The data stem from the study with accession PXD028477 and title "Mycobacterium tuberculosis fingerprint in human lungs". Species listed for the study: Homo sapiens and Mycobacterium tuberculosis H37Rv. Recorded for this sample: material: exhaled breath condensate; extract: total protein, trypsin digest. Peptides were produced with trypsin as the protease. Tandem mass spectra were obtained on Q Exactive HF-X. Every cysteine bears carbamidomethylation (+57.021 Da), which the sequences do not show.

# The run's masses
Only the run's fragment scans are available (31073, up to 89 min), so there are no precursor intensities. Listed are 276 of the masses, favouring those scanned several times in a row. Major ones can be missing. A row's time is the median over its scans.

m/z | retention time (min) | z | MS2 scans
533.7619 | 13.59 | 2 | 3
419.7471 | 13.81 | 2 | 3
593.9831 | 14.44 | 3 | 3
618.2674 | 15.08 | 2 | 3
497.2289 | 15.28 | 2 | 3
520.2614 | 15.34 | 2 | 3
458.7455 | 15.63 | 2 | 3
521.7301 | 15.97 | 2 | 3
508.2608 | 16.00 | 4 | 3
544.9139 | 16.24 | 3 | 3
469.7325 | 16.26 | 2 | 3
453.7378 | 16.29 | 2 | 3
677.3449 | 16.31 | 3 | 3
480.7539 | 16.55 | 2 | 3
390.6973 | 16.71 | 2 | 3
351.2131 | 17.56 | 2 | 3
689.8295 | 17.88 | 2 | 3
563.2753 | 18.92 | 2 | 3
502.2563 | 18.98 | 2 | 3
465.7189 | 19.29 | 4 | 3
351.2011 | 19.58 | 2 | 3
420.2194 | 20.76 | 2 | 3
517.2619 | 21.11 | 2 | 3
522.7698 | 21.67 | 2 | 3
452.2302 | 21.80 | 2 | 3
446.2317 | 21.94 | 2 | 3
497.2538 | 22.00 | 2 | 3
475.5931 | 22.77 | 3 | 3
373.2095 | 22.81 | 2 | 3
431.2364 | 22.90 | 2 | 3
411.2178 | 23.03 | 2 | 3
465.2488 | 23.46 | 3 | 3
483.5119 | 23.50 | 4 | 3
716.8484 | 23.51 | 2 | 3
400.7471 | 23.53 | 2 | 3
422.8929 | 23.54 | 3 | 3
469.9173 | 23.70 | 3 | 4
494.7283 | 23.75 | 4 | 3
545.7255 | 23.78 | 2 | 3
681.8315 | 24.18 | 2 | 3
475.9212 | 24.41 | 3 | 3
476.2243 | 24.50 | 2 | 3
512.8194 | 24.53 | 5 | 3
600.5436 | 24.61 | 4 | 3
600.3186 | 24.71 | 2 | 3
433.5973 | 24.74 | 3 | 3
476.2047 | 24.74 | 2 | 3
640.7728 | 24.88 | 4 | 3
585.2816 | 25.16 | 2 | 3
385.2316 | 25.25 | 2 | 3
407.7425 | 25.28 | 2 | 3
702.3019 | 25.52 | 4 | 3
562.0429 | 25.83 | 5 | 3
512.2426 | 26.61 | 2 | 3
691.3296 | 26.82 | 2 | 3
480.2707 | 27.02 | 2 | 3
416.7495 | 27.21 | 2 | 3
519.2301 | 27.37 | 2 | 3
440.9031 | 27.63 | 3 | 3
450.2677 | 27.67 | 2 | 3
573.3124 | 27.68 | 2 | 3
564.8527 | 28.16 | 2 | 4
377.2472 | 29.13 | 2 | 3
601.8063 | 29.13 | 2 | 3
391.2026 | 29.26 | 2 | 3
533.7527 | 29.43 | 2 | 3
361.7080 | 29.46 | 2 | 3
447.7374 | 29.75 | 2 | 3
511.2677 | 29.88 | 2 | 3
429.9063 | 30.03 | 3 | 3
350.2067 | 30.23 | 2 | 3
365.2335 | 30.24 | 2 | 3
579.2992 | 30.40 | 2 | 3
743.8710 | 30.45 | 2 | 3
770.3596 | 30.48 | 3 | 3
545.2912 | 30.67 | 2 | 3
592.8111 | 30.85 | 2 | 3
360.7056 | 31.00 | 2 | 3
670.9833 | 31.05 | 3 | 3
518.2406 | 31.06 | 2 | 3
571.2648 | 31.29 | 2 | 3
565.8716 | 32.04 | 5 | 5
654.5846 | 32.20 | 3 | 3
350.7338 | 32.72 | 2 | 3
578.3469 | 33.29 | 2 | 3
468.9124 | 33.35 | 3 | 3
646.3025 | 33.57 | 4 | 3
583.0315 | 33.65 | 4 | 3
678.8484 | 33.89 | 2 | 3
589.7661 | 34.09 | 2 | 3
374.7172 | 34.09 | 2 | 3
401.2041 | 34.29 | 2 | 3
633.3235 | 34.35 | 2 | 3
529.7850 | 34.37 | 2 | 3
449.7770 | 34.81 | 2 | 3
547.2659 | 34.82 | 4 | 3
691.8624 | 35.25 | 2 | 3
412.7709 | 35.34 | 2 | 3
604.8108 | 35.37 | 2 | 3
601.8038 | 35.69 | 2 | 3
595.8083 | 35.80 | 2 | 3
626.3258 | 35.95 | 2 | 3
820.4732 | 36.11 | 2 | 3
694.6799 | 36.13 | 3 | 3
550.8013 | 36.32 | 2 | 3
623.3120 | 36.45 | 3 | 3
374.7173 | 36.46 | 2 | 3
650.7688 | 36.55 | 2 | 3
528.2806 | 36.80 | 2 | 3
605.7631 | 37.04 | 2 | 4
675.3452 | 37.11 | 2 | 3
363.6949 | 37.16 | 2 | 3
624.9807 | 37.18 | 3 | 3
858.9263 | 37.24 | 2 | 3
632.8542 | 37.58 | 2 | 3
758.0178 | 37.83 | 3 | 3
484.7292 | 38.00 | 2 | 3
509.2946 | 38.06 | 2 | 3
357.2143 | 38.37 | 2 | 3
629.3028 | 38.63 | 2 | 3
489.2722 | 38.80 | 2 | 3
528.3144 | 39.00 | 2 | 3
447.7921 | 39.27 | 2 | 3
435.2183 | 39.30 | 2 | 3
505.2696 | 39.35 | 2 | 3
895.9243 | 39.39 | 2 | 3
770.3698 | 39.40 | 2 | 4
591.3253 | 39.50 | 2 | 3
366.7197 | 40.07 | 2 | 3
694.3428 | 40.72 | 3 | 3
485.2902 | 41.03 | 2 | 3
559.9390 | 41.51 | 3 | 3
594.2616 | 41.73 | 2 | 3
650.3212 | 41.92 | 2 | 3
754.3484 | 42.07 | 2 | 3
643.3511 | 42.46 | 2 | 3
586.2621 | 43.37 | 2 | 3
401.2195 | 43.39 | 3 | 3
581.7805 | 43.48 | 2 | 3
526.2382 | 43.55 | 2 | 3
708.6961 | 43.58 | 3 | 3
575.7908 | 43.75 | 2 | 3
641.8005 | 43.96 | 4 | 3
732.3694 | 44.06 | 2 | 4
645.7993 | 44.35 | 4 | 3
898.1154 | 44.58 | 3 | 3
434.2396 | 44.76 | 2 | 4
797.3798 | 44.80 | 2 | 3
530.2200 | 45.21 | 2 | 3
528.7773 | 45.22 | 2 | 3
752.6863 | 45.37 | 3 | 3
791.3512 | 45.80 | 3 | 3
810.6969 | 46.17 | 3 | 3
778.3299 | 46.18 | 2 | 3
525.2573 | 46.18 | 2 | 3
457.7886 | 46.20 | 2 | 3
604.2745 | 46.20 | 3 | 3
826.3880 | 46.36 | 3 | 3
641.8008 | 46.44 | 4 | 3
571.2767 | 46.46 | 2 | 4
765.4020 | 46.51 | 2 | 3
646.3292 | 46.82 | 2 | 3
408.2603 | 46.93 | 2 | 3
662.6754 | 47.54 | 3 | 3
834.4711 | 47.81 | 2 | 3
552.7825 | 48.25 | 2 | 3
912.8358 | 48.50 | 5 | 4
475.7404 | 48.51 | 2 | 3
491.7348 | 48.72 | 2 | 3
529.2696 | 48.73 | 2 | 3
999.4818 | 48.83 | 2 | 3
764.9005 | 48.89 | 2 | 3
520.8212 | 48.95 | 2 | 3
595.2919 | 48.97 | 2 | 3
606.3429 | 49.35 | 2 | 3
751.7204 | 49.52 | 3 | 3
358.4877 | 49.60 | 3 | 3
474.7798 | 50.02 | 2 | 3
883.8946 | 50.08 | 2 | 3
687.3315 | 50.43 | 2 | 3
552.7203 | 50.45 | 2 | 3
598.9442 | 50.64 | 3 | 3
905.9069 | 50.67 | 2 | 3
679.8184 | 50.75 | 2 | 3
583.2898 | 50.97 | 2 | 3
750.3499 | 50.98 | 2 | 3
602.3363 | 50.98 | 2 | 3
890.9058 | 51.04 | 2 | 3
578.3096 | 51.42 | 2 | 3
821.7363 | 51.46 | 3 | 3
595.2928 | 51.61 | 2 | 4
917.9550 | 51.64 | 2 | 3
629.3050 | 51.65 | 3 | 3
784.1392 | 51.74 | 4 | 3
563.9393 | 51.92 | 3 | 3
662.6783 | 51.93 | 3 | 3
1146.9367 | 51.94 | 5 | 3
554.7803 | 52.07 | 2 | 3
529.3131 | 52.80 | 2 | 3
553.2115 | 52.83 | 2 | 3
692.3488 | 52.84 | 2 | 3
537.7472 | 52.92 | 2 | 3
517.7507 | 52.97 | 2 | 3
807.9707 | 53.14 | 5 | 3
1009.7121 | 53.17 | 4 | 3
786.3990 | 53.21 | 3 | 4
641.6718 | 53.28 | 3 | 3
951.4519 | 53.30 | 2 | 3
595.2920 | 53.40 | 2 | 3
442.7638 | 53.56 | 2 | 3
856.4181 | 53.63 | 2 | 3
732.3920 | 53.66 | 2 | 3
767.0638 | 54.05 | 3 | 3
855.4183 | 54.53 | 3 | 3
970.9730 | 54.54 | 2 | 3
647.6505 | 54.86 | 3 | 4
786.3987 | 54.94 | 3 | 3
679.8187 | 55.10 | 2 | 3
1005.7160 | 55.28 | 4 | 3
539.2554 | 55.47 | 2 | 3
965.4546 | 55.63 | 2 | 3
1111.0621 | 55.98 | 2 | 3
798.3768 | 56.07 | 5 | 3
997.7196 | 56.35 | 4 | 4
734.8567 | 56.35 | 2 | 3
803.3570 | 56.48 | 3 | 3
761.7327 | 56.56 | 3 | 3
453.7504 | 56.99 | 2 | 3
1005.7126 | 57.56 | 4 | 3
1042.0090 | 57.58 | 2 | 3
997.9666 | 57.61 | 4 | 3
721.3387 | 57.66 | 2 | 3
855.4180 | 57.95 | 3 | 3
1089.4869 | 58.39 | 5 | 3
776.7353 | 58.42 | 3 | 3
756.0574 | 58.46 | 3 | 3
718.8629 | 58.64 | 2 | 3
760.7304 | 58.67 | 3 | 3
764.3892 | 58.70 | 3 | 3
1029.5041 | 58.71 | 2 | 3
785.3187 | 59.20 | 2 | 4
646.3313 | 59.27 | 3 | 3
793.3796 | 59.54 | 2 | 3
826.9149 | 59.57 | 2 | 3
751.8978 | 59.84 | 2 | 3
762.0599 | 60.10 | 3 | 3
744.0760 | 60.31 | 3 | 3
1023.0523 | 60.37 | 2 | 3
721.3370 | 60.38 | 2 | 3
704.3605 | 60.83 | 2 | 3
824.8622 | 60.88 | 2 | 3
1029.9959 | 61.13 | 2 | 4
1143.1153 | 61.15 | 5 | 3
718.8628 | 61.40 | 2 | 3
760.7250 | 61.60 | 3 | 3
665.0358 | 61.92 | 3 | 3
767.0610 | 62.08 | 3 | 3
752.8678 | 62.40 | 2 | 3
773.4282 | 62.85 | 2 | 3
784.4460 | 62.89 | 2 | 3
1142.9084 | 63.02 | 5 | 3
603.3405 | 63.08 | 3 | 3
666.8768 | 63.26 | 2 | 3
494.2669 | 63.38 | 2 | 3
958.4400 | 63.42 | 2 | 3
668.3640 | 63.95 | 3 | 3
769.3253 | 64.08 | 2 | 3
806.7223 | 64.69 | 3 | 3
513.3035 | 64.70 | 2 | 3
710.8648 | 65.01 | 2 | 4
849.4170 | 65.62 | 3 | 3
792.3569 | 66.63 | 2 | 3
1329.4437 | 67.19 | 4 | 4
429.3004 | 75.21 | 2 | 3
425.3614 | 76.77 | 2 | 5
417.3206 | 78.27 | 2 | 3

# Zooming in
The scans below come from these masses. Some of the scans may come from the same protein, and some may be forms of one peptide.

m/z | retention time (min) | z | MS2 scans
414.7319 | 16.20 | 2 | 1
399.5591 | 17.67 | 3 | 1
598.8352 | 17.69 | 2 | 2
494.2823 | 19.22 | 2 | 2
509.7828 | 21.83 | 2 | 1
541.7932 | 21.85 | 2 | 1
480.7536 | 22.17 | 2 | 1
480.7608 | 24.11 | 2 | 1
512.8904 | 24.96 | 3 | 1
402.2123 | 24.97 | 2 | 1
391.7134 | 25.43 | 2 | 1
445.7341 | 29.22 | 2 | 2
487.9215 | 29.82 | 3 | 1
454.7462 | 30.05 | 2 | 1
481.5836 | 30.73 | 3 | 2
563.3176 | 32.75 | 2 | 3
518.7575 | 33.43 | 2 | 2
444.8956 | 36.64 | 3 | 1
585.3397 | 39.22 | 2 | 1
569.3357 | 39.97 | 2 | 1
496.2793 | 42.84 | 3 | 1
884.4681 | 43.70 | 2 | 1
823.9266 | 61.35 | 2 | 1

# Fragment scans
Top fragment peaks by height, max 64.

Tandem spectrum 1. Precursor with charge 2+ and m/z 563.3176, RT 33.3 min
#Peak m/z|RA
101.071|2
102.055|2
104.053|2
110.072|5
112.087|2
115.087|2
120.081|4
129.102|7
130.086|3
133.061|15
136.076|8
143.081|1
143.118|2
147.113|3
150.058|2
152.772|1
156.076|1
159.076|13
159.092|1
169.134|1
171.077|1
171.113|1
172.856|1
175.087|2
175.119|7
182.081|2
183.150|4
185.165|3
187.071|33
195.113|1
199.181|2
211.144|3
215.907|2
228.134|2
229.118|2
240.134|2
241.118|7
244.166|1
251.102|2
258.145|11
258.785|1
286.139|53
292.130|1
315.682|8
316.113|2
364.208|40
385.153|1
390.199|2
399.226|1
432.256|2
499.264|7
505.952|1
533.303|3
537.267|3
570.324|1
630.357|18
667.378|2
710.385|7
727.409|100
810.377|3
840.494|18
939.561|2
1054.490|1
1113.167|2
Assignment: DAVLPPTVSAR
Assignment confidence: 0.99
Other candidates: none close
Peak assignments: Imm-R-NH3 112.087, internal AV-CO 143.118, a2 159.076, internal AV 171.113, y1 175.119, internal LP-CO 183.150, b2 187.071, internal PP 195.113, internal LP 211.144, a3 258.145, b3 286.139, y6++ 315.682, y7++ 364.208, b4 399.226, y4 432.256, y5 533.303, y6 630.357, y7-NH3 710.385, y7 727.409, y8 840.494, y9 939.561

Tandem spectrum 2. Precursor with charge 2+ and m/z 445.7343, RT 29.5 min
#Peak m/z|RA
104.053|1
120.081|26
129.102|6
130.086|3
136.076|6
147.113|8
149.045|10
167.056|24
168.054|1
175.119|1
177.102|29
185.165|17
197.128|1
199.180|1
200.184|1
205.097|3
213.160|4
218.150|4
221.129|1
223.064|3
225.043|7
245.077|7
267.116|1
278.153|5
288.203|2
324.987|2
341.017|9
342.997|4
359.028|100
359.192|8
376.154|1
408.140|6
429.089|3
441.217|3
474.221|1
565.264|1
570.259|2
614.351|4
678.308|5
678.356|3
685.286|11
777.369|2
Assignment: IVGFDPDK
Assignment confidence: 0.99
Other candidates: none close
Peak assignments: Imm-F 120.081, y1-H2O 129.102, y1-NH3 130.086, y1 147.113, a2 185.165, b2 213.160, y3 359.192, y4 474.221, y6 678.308, y7 777.369

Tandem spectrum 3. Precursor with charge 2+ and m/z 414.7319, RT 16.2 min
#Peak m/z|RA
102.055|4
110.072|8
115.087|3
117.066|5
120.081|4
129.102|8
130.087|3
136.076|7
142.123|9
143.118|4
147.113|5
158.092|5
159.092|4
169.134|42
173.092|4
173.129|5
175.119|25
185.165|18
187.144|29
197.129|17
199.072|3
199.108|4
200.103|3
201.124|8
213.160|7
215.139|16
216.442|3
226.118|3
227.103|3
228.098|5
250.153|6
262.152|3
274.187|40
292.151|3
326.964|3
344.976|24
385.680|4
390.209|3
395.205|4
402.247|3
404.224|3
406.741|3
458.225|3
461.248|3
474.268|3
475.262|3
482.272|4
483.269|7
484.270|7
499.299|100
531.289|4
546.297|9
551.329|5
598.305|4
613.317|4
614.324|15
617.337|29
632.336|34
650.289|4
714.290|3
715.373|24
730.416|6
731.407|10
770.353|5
Assignment: ITDPQVR
Assignment confidence: 0.99
Other candidates: none close
Peak assignments: y1-NH3 158.092, y1 175.119, a2 187.144, b2-H2O 197.129, b2 215.139, internal PQ 226.118, y4++ 250.153, y2 274.187, y3 402.247, y4-NH3 482.272, y4 499.299, y5 614.324, y6 715.373

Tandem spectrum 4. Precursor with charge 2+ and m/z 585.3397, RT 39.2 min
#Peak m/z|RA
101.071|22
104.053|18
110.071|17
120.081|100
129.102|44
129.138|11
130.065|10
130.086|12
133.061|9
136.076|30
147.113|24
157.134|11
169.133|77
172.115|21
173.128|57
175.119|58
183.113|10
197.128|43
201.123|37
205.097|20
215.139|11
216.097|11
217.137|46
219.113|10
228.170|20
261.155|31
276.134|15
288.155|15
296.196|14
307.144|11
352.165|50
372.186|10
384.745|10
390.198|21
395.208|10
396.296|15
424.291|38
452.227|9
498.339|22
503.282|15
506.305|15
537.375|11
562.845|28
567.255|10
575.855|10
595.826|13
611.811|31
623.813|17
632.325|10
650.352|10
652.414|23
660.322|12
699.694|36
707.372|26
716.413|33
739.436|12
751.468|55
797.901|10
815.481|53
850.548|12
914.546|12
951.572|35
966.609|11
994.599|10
Assignment: GTPVVAM[+15.9949]PLLR
Assignment confidence: 0.90
Other candidates: none close
Peak assignments: Imm-M 104.053, y1 175.119, y4 498.339, y9++ 506.305, y6-CH4SO 652.414, y6 716.413, y7 815.481, y8-CH4SO 850.548, y8 914.546

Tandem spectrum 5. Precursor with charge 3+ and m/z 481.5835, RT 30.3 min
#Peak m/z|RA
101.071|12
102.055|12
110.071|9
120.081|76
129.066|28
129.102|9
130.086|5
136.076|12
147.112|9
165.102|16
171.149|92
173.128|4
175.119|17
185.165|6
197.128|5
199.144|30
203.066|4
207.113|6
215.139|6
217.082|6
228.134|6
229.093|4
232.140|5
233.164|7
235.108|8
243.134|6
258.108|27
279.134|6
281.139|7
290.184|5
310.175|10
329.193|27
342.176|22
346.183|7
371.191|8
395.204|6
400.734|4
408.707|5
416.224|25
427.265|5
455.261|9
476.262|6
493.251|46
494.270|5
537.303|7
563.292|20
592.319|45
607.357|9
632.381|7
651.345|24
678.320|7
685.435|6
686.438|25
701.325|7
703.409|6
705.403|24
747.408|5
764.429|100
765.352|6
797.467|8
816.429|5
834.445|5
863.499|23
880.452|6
Assignment: GVHTVIASDFSPGR
Assignment confidence: 0.99
Other candidates: none close
Peak assignments: Imm-H 110.071, Imm-F 120.081, a2 129.102, y3++ 165.102, y1 175.119, y2 232.140, y3 329.193, b4 395.204, y4 416.224, b5-H2O 476.262, b5 494.270, y5 563.292, b6 607.357, y6 678.320, b8-H2O 747.408, y7 765.352, b9 880.452
Likely co-fragmented peptide: GAELVFNGR (2+), giving b2 129.066, b3 258.108, y3 346.183, b4 371.191, y4 493.251, y5 592.319, y6 705.403, y7 834.445

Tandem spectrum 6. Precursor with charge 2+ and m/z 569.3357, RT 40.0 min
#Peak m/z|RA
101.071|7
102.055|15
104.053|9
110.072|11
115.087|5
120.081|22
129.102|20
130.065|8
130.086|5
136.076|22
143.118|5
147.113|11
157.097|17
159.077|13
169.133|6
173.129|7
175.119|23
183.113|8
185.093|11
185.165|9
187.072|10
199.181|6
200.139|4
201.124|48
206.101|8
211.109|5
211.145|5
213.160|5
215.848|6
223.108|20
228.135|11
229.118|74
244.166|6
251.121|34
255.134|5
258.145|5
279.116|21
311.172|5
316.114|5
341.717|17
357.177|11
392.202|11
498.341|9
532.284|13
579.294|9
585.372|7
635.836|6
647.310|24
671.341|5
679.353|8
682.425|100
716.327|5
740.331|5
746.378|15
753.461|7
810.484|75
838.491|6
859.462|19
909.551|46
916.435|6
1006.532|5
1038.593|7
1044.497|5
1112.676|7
Assignment: VEVGAPSPLLR
Assignment confidence: 0.99
Other candidates: none close
Peak assignments: Imm-E 102.055, internal VG-CO 129.102, internal VG 157.097, y1 175.119, internal PS 185.093, a2 201.124, b2-H2O 211.109, internal PL 211.145, internal VGA 228.135, b2 229.118, y6++ 341.717, internal EVGA 357.177, y4 498.341, y5 585.372, y6 682.425, y7 753.461, y8 810.484, y9 909.551, y10 1038.593

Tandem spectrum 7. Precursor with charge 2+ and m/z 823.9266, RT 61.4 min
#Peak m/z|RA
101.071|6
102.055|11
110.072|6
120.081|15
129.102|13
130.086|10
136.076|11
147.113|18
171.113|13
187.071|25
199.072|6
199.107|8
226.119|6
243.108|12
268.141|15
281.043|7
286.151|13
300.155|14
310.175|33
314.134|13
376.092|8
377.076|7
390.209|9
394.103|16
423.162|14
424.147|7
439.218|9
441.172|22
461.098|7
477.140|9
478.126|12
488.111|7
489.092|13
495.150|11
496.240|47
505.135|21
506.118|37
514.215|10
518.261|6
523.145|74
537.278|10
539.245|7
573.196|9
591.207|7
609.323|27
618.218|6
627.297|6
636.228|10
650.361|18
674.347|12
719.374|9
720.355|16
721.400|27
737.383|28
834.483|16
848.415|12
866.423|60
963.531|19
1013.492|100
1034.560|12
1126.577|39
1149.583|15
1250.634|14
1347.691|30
Assignment: GELPTDAELALFSQR
Assignment confidence: 0.99
Other candidates: none close
Peak assignments: Imm-Q 101.071, Imm-E 102.055, Imm-F 120.081, b2 187.071, y2-NH3 286.151, b3 300.155, internal PTD 314.134, y3 390.209, internal PTDAE 514.215, y4 537.278, internal PTDAEL 627.297, y5 650.361, y12++ 674.347, y6 721.400, y7 834.483, y8 963.531, y9 1034.560, y10 1149.583, y11 1250.634, y12 1347.691

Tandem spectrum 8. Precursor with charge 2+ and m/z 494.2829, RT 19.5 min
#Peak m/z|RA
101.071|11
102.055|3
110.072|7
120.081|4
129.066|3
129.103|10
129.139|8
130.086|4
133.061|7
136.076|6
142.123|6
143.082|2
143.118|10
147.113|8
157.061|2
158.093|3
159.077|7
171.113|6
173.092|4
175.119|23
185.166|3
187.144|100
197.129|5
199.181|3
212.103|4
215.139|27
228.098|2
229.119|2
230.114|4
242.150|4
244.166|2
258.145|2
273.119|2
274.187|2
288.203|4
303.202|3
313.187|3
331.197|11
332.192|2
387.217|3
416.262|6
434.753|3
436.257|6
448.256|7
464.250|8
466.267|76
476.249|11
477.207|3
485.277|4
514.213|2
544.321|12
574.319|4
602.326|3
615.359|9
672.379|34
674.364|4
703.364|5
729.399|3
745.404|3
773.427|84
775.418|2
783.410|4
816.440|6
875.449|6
Assignment: TLTGAQQLR
Assignment confidence: 0.99
Other candidates: none close
Peak assignments: Imm-Q 101.071, internal GA 129.066, y1-NH3 158.093, internal TG 159.077, y1 175.119, a2 187.144, b2-H2O 197.129, internal TGA-H2O 212.103, b2 215.139, internal TGA 230.114, internal QL 242.150, y2 288.203, y7++ 387.217, y3 416.262, y8-H2O++ 434.753, parent-H2O++ 485.277, y4 544.321, y5 615.359, y6 672.379, y7 773.427

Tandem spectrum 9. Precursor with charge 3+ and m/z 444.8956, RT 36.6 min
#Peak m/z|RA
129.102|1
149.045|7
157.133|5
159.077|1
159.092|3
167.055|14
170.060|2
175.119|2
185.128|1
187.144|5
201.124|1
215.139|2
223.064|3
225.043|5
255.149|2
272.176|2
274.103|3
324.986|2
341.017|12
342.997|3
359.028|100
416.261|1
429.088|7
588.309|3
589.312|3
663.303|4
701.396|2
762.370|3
Assignment: ALSADIVGMHYR
Assignment confidence: 0.90
Other candidates: none close
Peak assignments: a2 157.133, y1 175.119, b2 185.128, y5 663.303, y6 762.370

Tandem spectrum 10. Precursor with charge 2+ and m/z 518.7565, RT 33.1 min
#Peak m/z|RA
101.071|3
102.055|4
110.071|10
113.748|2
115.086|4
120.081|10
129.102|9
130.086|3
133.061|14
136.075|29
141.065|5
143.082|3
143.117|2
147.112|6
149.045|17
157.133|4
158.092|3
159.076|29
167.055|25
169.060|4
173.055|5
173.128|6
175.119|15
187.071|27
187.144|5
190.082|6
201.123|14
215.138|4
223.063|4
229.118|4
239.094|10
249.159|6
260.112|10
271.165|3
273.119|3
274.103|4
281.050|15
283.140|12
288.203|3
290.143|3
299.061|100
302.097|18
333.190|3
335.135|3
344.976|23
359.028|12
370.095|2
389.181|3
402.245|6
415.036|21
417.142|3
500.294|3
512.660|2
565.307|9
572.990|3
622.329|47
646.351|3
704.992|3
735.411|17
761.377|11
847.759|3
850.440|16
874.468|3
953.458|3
Assignment: DADLGYNLR
Assignment confidence: 0.99
Other candidates: none close
Peak assignments: Imm-Y 136.075, y1-NH3 158.092, a2 159.076, b2-H2O 169.060, y1 175.119, b2 187.071, a3 274.103, y2 288.203, b3 302.097, internal GYN 335.135, y3 402.245, y4 565.307, y5 622.329, y6 735.411, y7 850.440

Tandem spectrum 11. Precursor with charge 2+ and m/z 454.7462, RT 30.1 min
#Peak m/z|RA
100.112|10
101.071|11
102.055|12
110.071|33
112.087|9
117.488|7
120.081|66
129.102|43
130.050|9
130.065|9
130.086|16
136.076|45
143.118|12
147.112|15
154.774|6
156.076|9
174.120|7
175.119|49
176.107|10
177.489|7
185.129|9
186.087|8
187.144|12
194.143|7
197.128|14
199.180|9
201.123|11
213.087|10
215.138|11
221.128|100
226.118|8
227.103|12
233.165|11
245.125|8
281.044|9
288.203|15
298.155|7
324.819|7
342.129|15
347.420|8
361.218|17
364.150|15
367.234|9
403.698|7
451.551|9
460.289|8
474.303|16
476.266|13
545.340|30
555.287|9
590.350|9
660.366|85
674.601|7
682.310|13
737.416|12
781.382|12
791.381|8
Assignment: TFDAIVSR
Assignment confidence: 0.99
Other candidates: none close
Peak assignments: Imm-R-NH3 112.087, Imm-F 120.081, y1 175.119, internal AI 185.129, a2 221.128, y2-NH3 245.125, y3 361.218, b3 364.150, y4 474.303, y5 545.340, y6 660.366

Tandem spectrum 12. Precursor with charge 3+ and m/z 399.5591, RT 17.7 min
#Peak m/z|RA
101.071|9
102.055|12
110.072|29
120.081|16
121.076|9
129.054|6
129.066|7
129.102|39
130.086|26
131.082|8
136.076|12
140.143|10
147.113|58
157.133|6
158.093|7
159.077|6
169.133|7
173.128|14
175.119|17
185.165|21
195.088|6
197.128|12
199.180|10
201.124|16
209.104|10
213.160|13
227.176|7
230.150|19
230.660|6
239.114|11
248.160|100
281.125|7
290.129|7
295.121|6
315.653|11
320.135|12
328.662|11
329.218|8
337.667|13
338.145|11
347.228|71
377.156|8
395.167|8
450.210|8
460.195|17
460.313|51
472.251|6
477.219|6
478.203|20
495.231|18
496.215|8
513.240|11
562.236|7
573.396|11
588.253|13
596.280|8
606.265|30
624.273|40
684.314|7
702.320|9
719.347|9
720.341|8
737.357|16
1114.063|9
Assignment: EAHGTQIIVTK
Assignment confidence: 0.99
Other candidates: none close
Peak assignments: Imm-Q 101.071, a1 102.055, Imm-H 110.072, y1-H2O 129.102, y1-NH3 130.086, internal GT-CO 131.082, y1 147.113, internal GT 159.077, internal VT-CO 173.128, internal IV-CO 185.165, internal HG 195.088, internal II-CO 199.180, internal VT 201.124, internal AH 209.104, internal IV 213.160, internal II 227.176, y2-H2O 230.150, y4++ 230.660, y2 248.160, b3-H2O 320.135, y3-H2O 329.218, b3 338.145, y3 347.228, b4-H2O 377.156, b4 395.167, y4 460.313, b5-H2O 478.203, b5 496.215, y5 573.396, a6 596.280, b6-H2O 606.265, b6 624.273, b7-H2O 719.347, b7 737.357

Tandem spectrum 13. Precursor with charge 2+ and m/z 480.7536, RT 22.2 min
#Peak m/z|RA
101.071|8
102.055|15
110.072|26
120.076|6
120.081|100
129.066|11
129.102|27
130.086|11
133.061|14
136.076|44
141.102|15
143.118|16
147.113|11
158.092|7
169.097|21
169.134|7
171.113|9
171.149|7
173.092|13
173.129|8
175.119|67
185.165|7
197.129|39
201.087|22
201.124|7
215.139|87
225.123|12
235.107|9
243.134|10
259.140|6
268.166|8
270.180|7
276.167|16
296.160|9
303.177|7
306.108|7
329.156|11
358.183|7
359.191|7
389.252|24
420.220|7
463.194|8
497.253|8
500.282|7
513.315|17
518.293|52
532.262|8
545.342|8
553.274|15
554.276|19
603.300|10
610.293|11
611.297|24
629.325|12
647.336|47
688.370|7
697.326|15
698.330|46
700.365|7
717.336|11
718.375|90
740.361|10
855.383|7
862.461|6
Assignment: EIAEEITR
Assignment confidence: 0.99
Other candidates: none close
Peak assignments: a1 102.055, y1-NH3 158.092, y1 175.119, a2 215.139, b2-H2O 225.123, b2 243.134, y2-NH3 259.140, y2 276.167, b3-H2O 296.160, y3 389.252, y4-H2O 500.282, y4 518.293, y5-H2O 629.325, y5 647.336, y6-H2O 700.365, y6 718.375

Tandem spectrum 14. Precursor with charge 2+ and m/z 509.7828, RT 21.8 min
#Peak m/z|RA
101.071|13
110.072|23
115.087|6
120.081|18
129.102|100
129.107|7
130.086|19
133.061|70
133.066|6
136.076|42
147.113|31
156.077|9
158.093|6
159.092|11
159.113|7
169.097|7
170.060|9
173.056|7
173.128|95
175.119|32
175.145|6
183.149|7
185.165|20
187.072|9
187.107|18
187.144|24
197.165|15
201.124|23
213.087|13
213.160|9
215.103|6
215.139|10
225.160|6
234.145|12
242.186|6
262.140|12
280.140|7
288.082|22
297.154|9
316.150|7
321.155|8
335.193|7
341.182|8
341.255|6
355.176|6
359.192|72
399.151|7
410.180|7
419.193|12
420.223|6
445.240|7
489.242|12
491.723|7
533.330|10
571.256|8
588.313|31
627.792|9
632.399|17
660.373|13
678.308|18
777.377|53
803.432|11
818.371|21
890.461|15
Against scan 2, the neutral mass is about 128.10 Da heavier. Recurring here: scan 2's y1, y3, y6 and y7. Shifted by that mass: that scan's b2 to 341.255 (b3 here).
Assignment: KIVGFDPDK
Assignment confidence: 0.99
Other candidates: none close
Peak assignments: Imm-F 120.081, y1-H2O 129.102, y1-NH3 130.086, y1 147.113, b2-NH3 225.160, b2 242.186, y2 262.140, y3-H2O 341.182, b3 341.255, y3 359.192, internal VGFD 419.193, b6 660.373, y6 678.308, y7 777.377, y8 890.461

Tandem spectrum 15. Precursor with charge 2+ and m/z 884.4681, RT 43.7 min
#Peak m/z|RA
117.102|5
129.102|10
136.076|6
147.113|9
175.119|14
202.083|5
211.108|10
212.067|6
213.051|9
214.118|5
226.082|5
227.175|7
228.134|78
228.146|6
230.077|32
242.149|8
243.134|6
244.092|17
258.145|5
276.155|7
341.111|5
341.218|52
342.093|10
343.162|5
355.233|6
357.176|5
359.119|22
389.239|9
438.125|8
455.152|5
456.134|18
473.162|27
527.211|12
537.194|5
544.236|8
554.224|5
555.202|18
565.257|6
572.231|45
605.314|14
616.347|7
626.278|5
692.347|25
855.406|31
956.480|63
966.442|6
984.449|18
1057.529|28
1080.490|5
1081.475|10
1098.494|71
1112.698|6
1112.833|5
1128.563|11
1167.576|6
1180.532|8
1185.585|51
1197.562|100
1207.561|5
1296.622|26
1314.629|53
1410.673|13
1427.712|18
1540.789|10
Assignment: VQLIEGATPENAAALDR
Assignment confidence: 0.99
Other candidates: none close
Peak assignments: y1 175.119, b2-NH3 211.108, internal AAA 214.118, b2 228.134, b3 341.218, internal QLI 355.233, y6 616.347, y9 956.480, y10 1057.529, y11 1128.563, y12-H2O 1167.576, y12 1185.585, y13-H2O 1296.622, y13 1314.629, y14-NH3 1410.673, y14 1427.712, y15 1540.789
Likely co-fragmented peptide: DNENVVNEYSSELEK (2+), giving y1 147.113, b2 230.077, y2 276.155, b3 359.119, y3 389.239, b4 473.162, b5 572.231, y5 605.314, y6 692.347, y7 855.406, y8 984.449, y9 1098.494, y10 1197.562

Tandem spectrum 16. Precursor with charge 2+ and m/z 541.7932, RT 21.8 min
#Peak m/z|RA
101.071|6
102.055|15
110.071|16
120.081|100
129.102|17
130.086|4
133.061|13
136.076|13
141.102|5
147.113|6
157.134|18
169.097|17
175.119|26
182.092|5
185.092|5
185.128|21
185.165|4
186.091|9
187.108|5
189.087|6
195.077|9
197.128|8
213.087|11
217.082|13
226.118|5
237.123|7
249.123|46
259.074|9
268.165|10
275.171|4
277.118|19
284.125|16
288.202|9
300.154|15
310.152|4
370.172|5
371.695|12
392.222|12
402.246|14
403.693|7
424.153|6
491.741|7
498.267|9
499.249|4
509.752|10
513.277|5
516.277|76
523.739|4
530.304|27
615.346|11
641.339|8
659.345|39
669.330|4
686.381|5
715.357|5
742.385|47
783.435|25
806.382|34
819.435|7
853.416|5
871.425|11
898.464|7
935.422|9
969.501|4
Assignment: LADPAVPGTNK
Assignment confidence: 0.90
Other candidates: none close
Peak assignments: y1-H2O 129.102, y1-NH3 130.086, y1 147.113, a2 157.134, b2 185.128, internal PAV 268.165, internal ADP 284.125, b3 300.154, internal PGTN 370.172, y8++ 392.222, y5-H2O 498.267, y5-NH3 499.249, y5 516.277, y6 615.346, y7 686.381, y8 783.435, y9 898.464, y10 969.501
Likely co-fragmented peptide: FEM[+15.9949]EQNLR (2+), giving y1 175.119, b2 277.118, y2 288.202, y3 402.246, b3 424.153, y4 530.304, y5 659.345, y6 806.382, y7 935.422

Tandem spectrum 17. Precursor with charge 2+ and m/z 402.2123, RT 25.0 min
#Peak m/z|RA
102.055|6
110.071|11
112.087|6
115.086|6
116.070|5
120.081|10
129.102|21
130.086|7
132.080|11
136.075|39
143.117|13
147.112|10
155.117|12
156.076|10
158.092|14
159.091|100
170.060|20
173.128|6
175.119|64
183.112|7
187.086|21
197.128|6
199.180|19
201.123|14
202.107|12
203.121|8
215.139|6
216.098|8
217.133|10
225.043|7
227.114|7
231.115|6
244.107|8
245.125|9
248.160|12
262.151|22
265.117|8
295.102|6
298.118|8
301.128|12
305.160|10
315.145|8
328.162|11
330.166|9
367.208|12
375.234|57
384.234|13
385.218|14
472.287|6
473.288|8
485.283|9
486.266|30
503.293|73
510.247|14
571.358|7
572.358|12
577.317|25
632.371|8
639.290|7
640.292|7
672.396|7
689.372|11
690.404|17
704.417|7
Assignment: GGWQLSR
Assignment confidence: 0.99
Other candidates: none close
Peak assignments: Imm-R-NH3 112.087, y1-NH3 158.092, Imm-W 159.091, internal LS-CO 173.128, y1 175.119, internal LS-H2O 183.112, internal LS 201.123, internal GW 244.107, y2-NH3 245.125, y2 262.151, b3 301.128, internal WQ 315.145, y3 375.234, y4-H2O 485.283, y4-NH3 486.266, y4 503.293, y5 689.372

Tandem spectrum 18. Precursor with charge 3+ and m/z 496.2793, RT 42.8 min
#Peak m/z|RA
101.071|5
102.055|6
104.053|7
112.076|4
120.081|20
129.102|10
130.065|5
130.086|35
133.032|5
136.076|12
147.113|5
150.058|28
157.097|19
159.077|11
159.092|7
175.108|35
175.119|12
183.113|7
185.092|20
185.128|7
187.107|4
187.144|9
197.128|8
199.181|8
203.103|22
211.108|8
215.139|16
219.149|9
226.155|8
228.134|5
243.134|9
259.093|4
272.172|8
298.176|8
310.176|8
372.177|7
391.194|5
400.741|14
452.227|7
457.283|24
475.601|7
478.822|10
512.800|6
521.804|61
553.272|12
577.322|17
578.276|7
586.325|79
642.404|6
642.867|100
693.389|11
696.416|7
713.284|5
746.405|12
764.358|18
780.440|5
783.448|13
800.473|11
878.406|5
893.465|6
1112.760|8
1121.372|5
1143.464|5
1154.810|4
Assignment: TTLEEISALTRPR
Assignment confidence: 0.99
Other candidates: none close
Peak assignments: Imm-E 102.055, internal SA 159.077, a2 175.108, y1 175.119, b2-H2O 185.092, internal AL 185.128, internal TL-CO 187.144, internal TL-H2O 197.128, b2 203.103, internal TL 215.139, internal LE 243.134, internal EE 259.093, y2 272.172, b3-H2O 298.176, internal LEE 372.177, y7++ 400.741, y8++ 457.283, y9-H2O++ 512.800, y9++ 521.804, y10-H2O++ 577.322, y10++ 586.325, y5 642.404, y11++ 642.867, y12++ 693.389, y6-NH3 696.416, y7-NH3 783.448, y7 800.473

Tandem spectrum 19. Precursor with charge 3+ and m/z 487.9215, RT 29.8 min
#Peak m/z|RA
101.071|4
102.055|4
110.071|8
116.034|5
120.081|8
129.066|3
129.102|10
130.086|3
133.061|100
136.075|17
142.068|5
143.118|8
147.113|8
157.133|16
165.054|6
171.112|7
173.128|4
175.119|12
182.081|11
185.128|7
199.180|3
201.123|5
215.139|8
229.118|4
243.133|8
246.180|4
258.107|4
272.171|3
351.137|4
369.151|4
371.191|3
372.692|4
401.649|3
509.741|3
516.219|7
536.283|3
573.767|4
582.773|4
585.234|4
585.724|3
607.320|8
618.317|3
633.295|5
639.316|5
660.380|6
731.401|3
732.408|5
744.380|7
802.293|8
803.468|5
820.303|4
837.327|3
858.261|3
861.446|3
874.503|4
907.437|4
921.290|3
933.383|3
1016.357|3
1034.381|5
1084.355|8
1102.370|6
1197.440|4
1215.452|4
Assignment: ALIEQYHAYTPR
Assignment confidence: 0.99
Other candidates: none close
Peak assignments: Imm-Q 101.071, Imm-E 102.055, Imm-H 110.071, Imm-Y 136.075, a2 157.133, y1 175.119, b2 185.128, y2 272.171, internal IEQ 371.191, y6++ 372.692, y8-NH3++ 509.741, y4 536.283, y9-H2O++ 573.767, y9++ 582.773, y5 607.320, y10++ 639.316, y6 744.380, y7 907.437

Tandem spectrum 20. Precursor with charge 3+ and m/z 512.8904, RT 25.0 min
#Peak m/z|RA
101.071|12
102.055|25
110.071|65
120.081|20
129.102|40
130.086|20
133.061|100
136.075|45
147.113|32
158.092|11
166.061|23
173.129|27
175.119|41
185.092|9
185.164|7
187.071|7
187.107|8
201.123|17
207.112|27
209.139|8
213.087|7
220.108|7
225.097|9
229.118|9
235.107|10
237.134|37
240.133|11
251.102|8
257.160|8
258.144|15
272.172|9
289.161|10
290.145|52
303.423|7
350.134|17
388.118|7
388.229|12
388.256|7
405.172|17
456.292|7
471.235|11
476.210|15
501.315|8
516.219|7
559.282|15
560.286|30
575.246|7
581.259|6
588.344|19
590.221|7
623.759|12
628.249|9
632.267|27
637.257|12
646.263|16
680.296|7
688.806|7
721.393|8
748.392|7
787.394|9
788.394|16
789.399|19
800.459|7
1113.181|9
Assignment: no reliable match

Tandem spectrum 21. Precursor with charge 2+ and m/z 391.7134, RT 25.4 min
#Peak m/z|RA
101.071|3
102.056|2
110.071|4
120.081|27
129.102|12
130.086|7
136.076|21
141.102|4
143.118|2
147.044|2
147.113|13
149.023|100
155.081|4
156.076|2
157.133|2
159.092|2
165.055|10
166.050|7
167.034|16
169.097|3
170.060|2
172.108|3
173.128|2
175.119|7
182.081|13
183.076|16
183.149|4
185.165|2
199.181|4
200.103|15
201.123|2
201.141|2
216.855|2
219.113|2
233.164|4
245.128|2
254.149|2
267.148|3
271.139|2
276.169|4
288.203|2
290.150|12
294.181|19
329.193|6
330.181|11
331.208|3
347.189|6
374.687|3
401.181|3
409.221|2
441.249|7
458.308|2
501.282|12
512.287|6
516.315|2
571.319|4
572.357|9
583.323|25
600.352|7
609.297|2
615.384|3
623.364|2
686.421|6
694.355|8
Assignment: AQAAFFK
Assignment confidence: 0.99
Other candidates: none close
Peak assignments: Imm-Q 101.071, Imm-F 120.081, y1-H2O 129.102, y1-NH3 130.086, y1 147.113, a2 172.108, b2-NH3 183.076, b2 200.103, b3 271.139, y2-H2O 276.169, internal AAF 290.150, y2 294.181, y3 441.249, y4 512.287, y5 583.323, y6-NH3 694.355

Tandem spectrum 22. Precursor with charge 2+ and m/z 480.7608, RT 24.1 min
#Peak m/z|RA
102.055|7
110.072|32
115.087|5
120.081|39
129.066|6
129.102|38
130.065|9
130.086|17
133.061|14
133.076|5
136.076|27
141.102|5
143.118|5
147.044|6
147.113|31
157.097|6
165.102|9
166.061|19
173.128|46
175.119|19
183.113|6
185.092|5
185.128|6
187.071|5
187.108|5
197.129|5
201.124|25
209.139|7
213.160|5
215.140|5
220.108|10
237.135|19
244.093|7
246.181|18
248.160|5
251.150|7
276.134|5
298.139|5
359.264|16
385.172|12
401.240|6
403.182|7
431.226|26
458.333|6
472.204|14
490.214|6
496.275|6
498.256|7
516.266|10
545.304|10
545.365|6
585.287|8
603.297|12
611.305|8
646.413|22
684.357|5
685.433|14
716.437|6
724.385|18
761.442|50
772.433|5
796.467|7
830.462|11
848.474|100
Assignment: VHLDFTTK
Assignment confidence: 0.99
Other candidates: none close
Peak assignments: Imm-H 110.072, Imm-F 120.081, y1-H2O 129.102, y1-NH3 130.086, y1 147.113, a2 209.139, b2 237.135, y2 248.160, y7++ 431.226, y4 496.275, y5 611.305, y6 724.385

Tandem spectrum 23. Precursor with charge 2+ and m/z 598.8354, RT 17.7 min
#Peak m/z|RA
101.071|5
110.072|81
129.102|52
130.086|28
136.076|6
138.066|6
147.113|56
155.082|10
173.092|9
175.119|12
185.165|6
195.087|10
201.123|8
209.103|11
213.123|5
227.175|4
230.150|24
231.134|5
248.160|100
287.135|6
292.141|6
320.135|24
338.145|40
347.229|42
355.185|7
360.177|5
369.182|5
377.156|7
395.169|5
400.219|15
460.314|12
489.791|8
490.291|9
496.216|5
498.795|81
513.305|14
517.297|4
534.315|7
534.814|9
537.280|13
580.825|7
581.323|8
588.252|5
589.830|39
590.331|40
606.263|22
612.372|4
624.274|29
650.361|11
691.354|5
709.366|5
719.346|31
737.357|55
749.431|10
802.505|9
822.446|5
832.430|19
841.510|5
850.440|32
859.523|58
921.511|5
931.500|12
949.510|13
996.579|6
The same neutral mass as scan 12, in a different charge state and at about the same time. Recurring here: that scan's b4, b5, b6, b7, y1, y2, y3 and y4.
Assignment: EAHGTQIIVTK
Assignment confidence: 0.99
Other candidates: none close
Peak assignments: Imm-Q 101.071, Imm-H 110.072, y1-H2O 129.102, y1-NH3 130.086, y1 147.113, a2 173.092, internal HG 195.087, internal VT 201.123, internal AH 209.103, internal II 227.175, y2-H2O 230.150, y2-NH3 231.134, y2 248.160, internal GTQ 287.135, b3-H2O 320.135, b3 338.145, y3 347.229, b7-H2O++ 360.177, b7++ 369.182, b4-H2O 377.156, b4 395.169, internal GTQI 400.219, y4 460.314, y9-H2O++ 489.791, y9-H2O++ iso1 490.291, b5 496.216, y9++ 498.795, y10++ 534.315, parent-H2O++ 589.830, parent-H2O++ iso1 590.331, b6-H2O 606.263, b6 624.274, a7 709.366, b7-H2O 719.346, b7 737.357, y7 802.505, a8 822.446, b8-H2O 832.430, y8-H2O 841.510, b8 850.440, y8 859.523, a9 921.511, b9-H2O 931.500, b9 949.510, y9 996.579

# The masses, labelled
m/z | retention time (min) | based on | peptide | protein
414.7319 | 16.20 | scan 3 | ITDPQVR | iniA
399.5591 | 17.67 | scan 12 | EAHGTQIIVTK | Rv0635
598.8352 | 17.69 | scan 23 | EAHGTQIIVTK | Rv0635
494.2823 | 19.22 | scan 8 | TLTGAQQLR | zmp1
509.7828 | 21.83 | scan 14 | KIVGFDPDK | tkt
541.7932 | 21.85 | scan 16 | LADPAVPGTNK | lppK
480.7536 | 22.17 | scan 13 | EIAEEITR | iniA
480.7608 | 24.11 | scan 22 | VHLDFTTK | Conserved protein (O06633)
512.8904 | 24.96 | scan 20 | unknown | -
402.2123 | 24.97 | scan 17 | GGWQLSR | lppK (or a close relative)
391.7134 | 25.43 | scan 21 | AQAAFFK | Rv0635
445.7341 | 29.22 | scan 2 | IVGFDPDK | tkt
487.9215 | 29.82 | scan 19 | ALIEQYHAYTPR | zmp1
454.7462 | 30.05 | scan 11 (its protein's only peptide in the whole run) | TFDAIVSR | glbO (rests on one peptide)
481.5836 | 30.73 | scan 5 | GVHTVIASDFSPGR | Possible dehydrogenase (O69693)
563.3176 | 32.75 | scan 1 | DAVLPPTVSAR | tkt
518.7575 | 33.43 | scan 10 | DADLGYNLR | zmp1
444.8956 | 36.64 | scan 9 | ALSADIVGMHYR | Rv0635
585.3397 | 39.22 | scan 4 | GTPVVAM[+15.9949]PLLR | Possible dehydrogenase (O69693)
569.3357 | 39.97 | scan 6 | VEVGAPSPLLR | iniA
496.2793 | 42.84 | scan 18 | TTLEEISALTRPR | tkt
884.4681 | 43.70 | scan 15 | VQLIEGATPENAAALDR | lppK
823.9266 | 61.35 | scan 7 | GELPTDAELALFSQR | prpC

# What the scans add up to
- Scans 1, 2, 14 and 18: 4 peptides of Transketolase (tkt, P9WG25, Mycobacterium tuberculosis). These scans cover residues 2-14, 297-305 and 633-643 of its 700 residues.
- Scans 3, 6 and 13: 3 peptides of Isoniazid-induced protein IniA (iniA, P9WJ99, Mycobacterium tuberculosis). These scans cover residues 66-72, 158-168 and 576-583 of its 640 residues.
- Scans 4 and 5: 2 peptides of Possible dehydrogenase (Rv3726, O69693, Mycobacterium tuberculosis). These scans cover residues 92-102 and 188-201 of its 397 residues.
- Scans 8, 10 and 19: 3 peptides of Probable zinc metalloprotease Zmp1 (zmp1, I6X8R2, Mycobacterium tuberculosis). These scans cover residues 221-229, 314-322 and 530-541 of its 663 residues.
- Scans 9, 12, 21 and 23: 3 peptides of UPF0336 protein Rv0635 (Rv0635, P9WFK1, Mycobacterium tuberculosis). These scans cover residues 2-13, 67-73 and 114-124 of its 158 residues.
- Scans 15, 16 and 17: 3 peptides of Putative lipoprotein LppK (lppK, P9WK75, Mycobacterium tuberculosis). These scans cover residues 67-94 and 151-157 of its 189 residues. 1 of the peptides could also come from a close relative.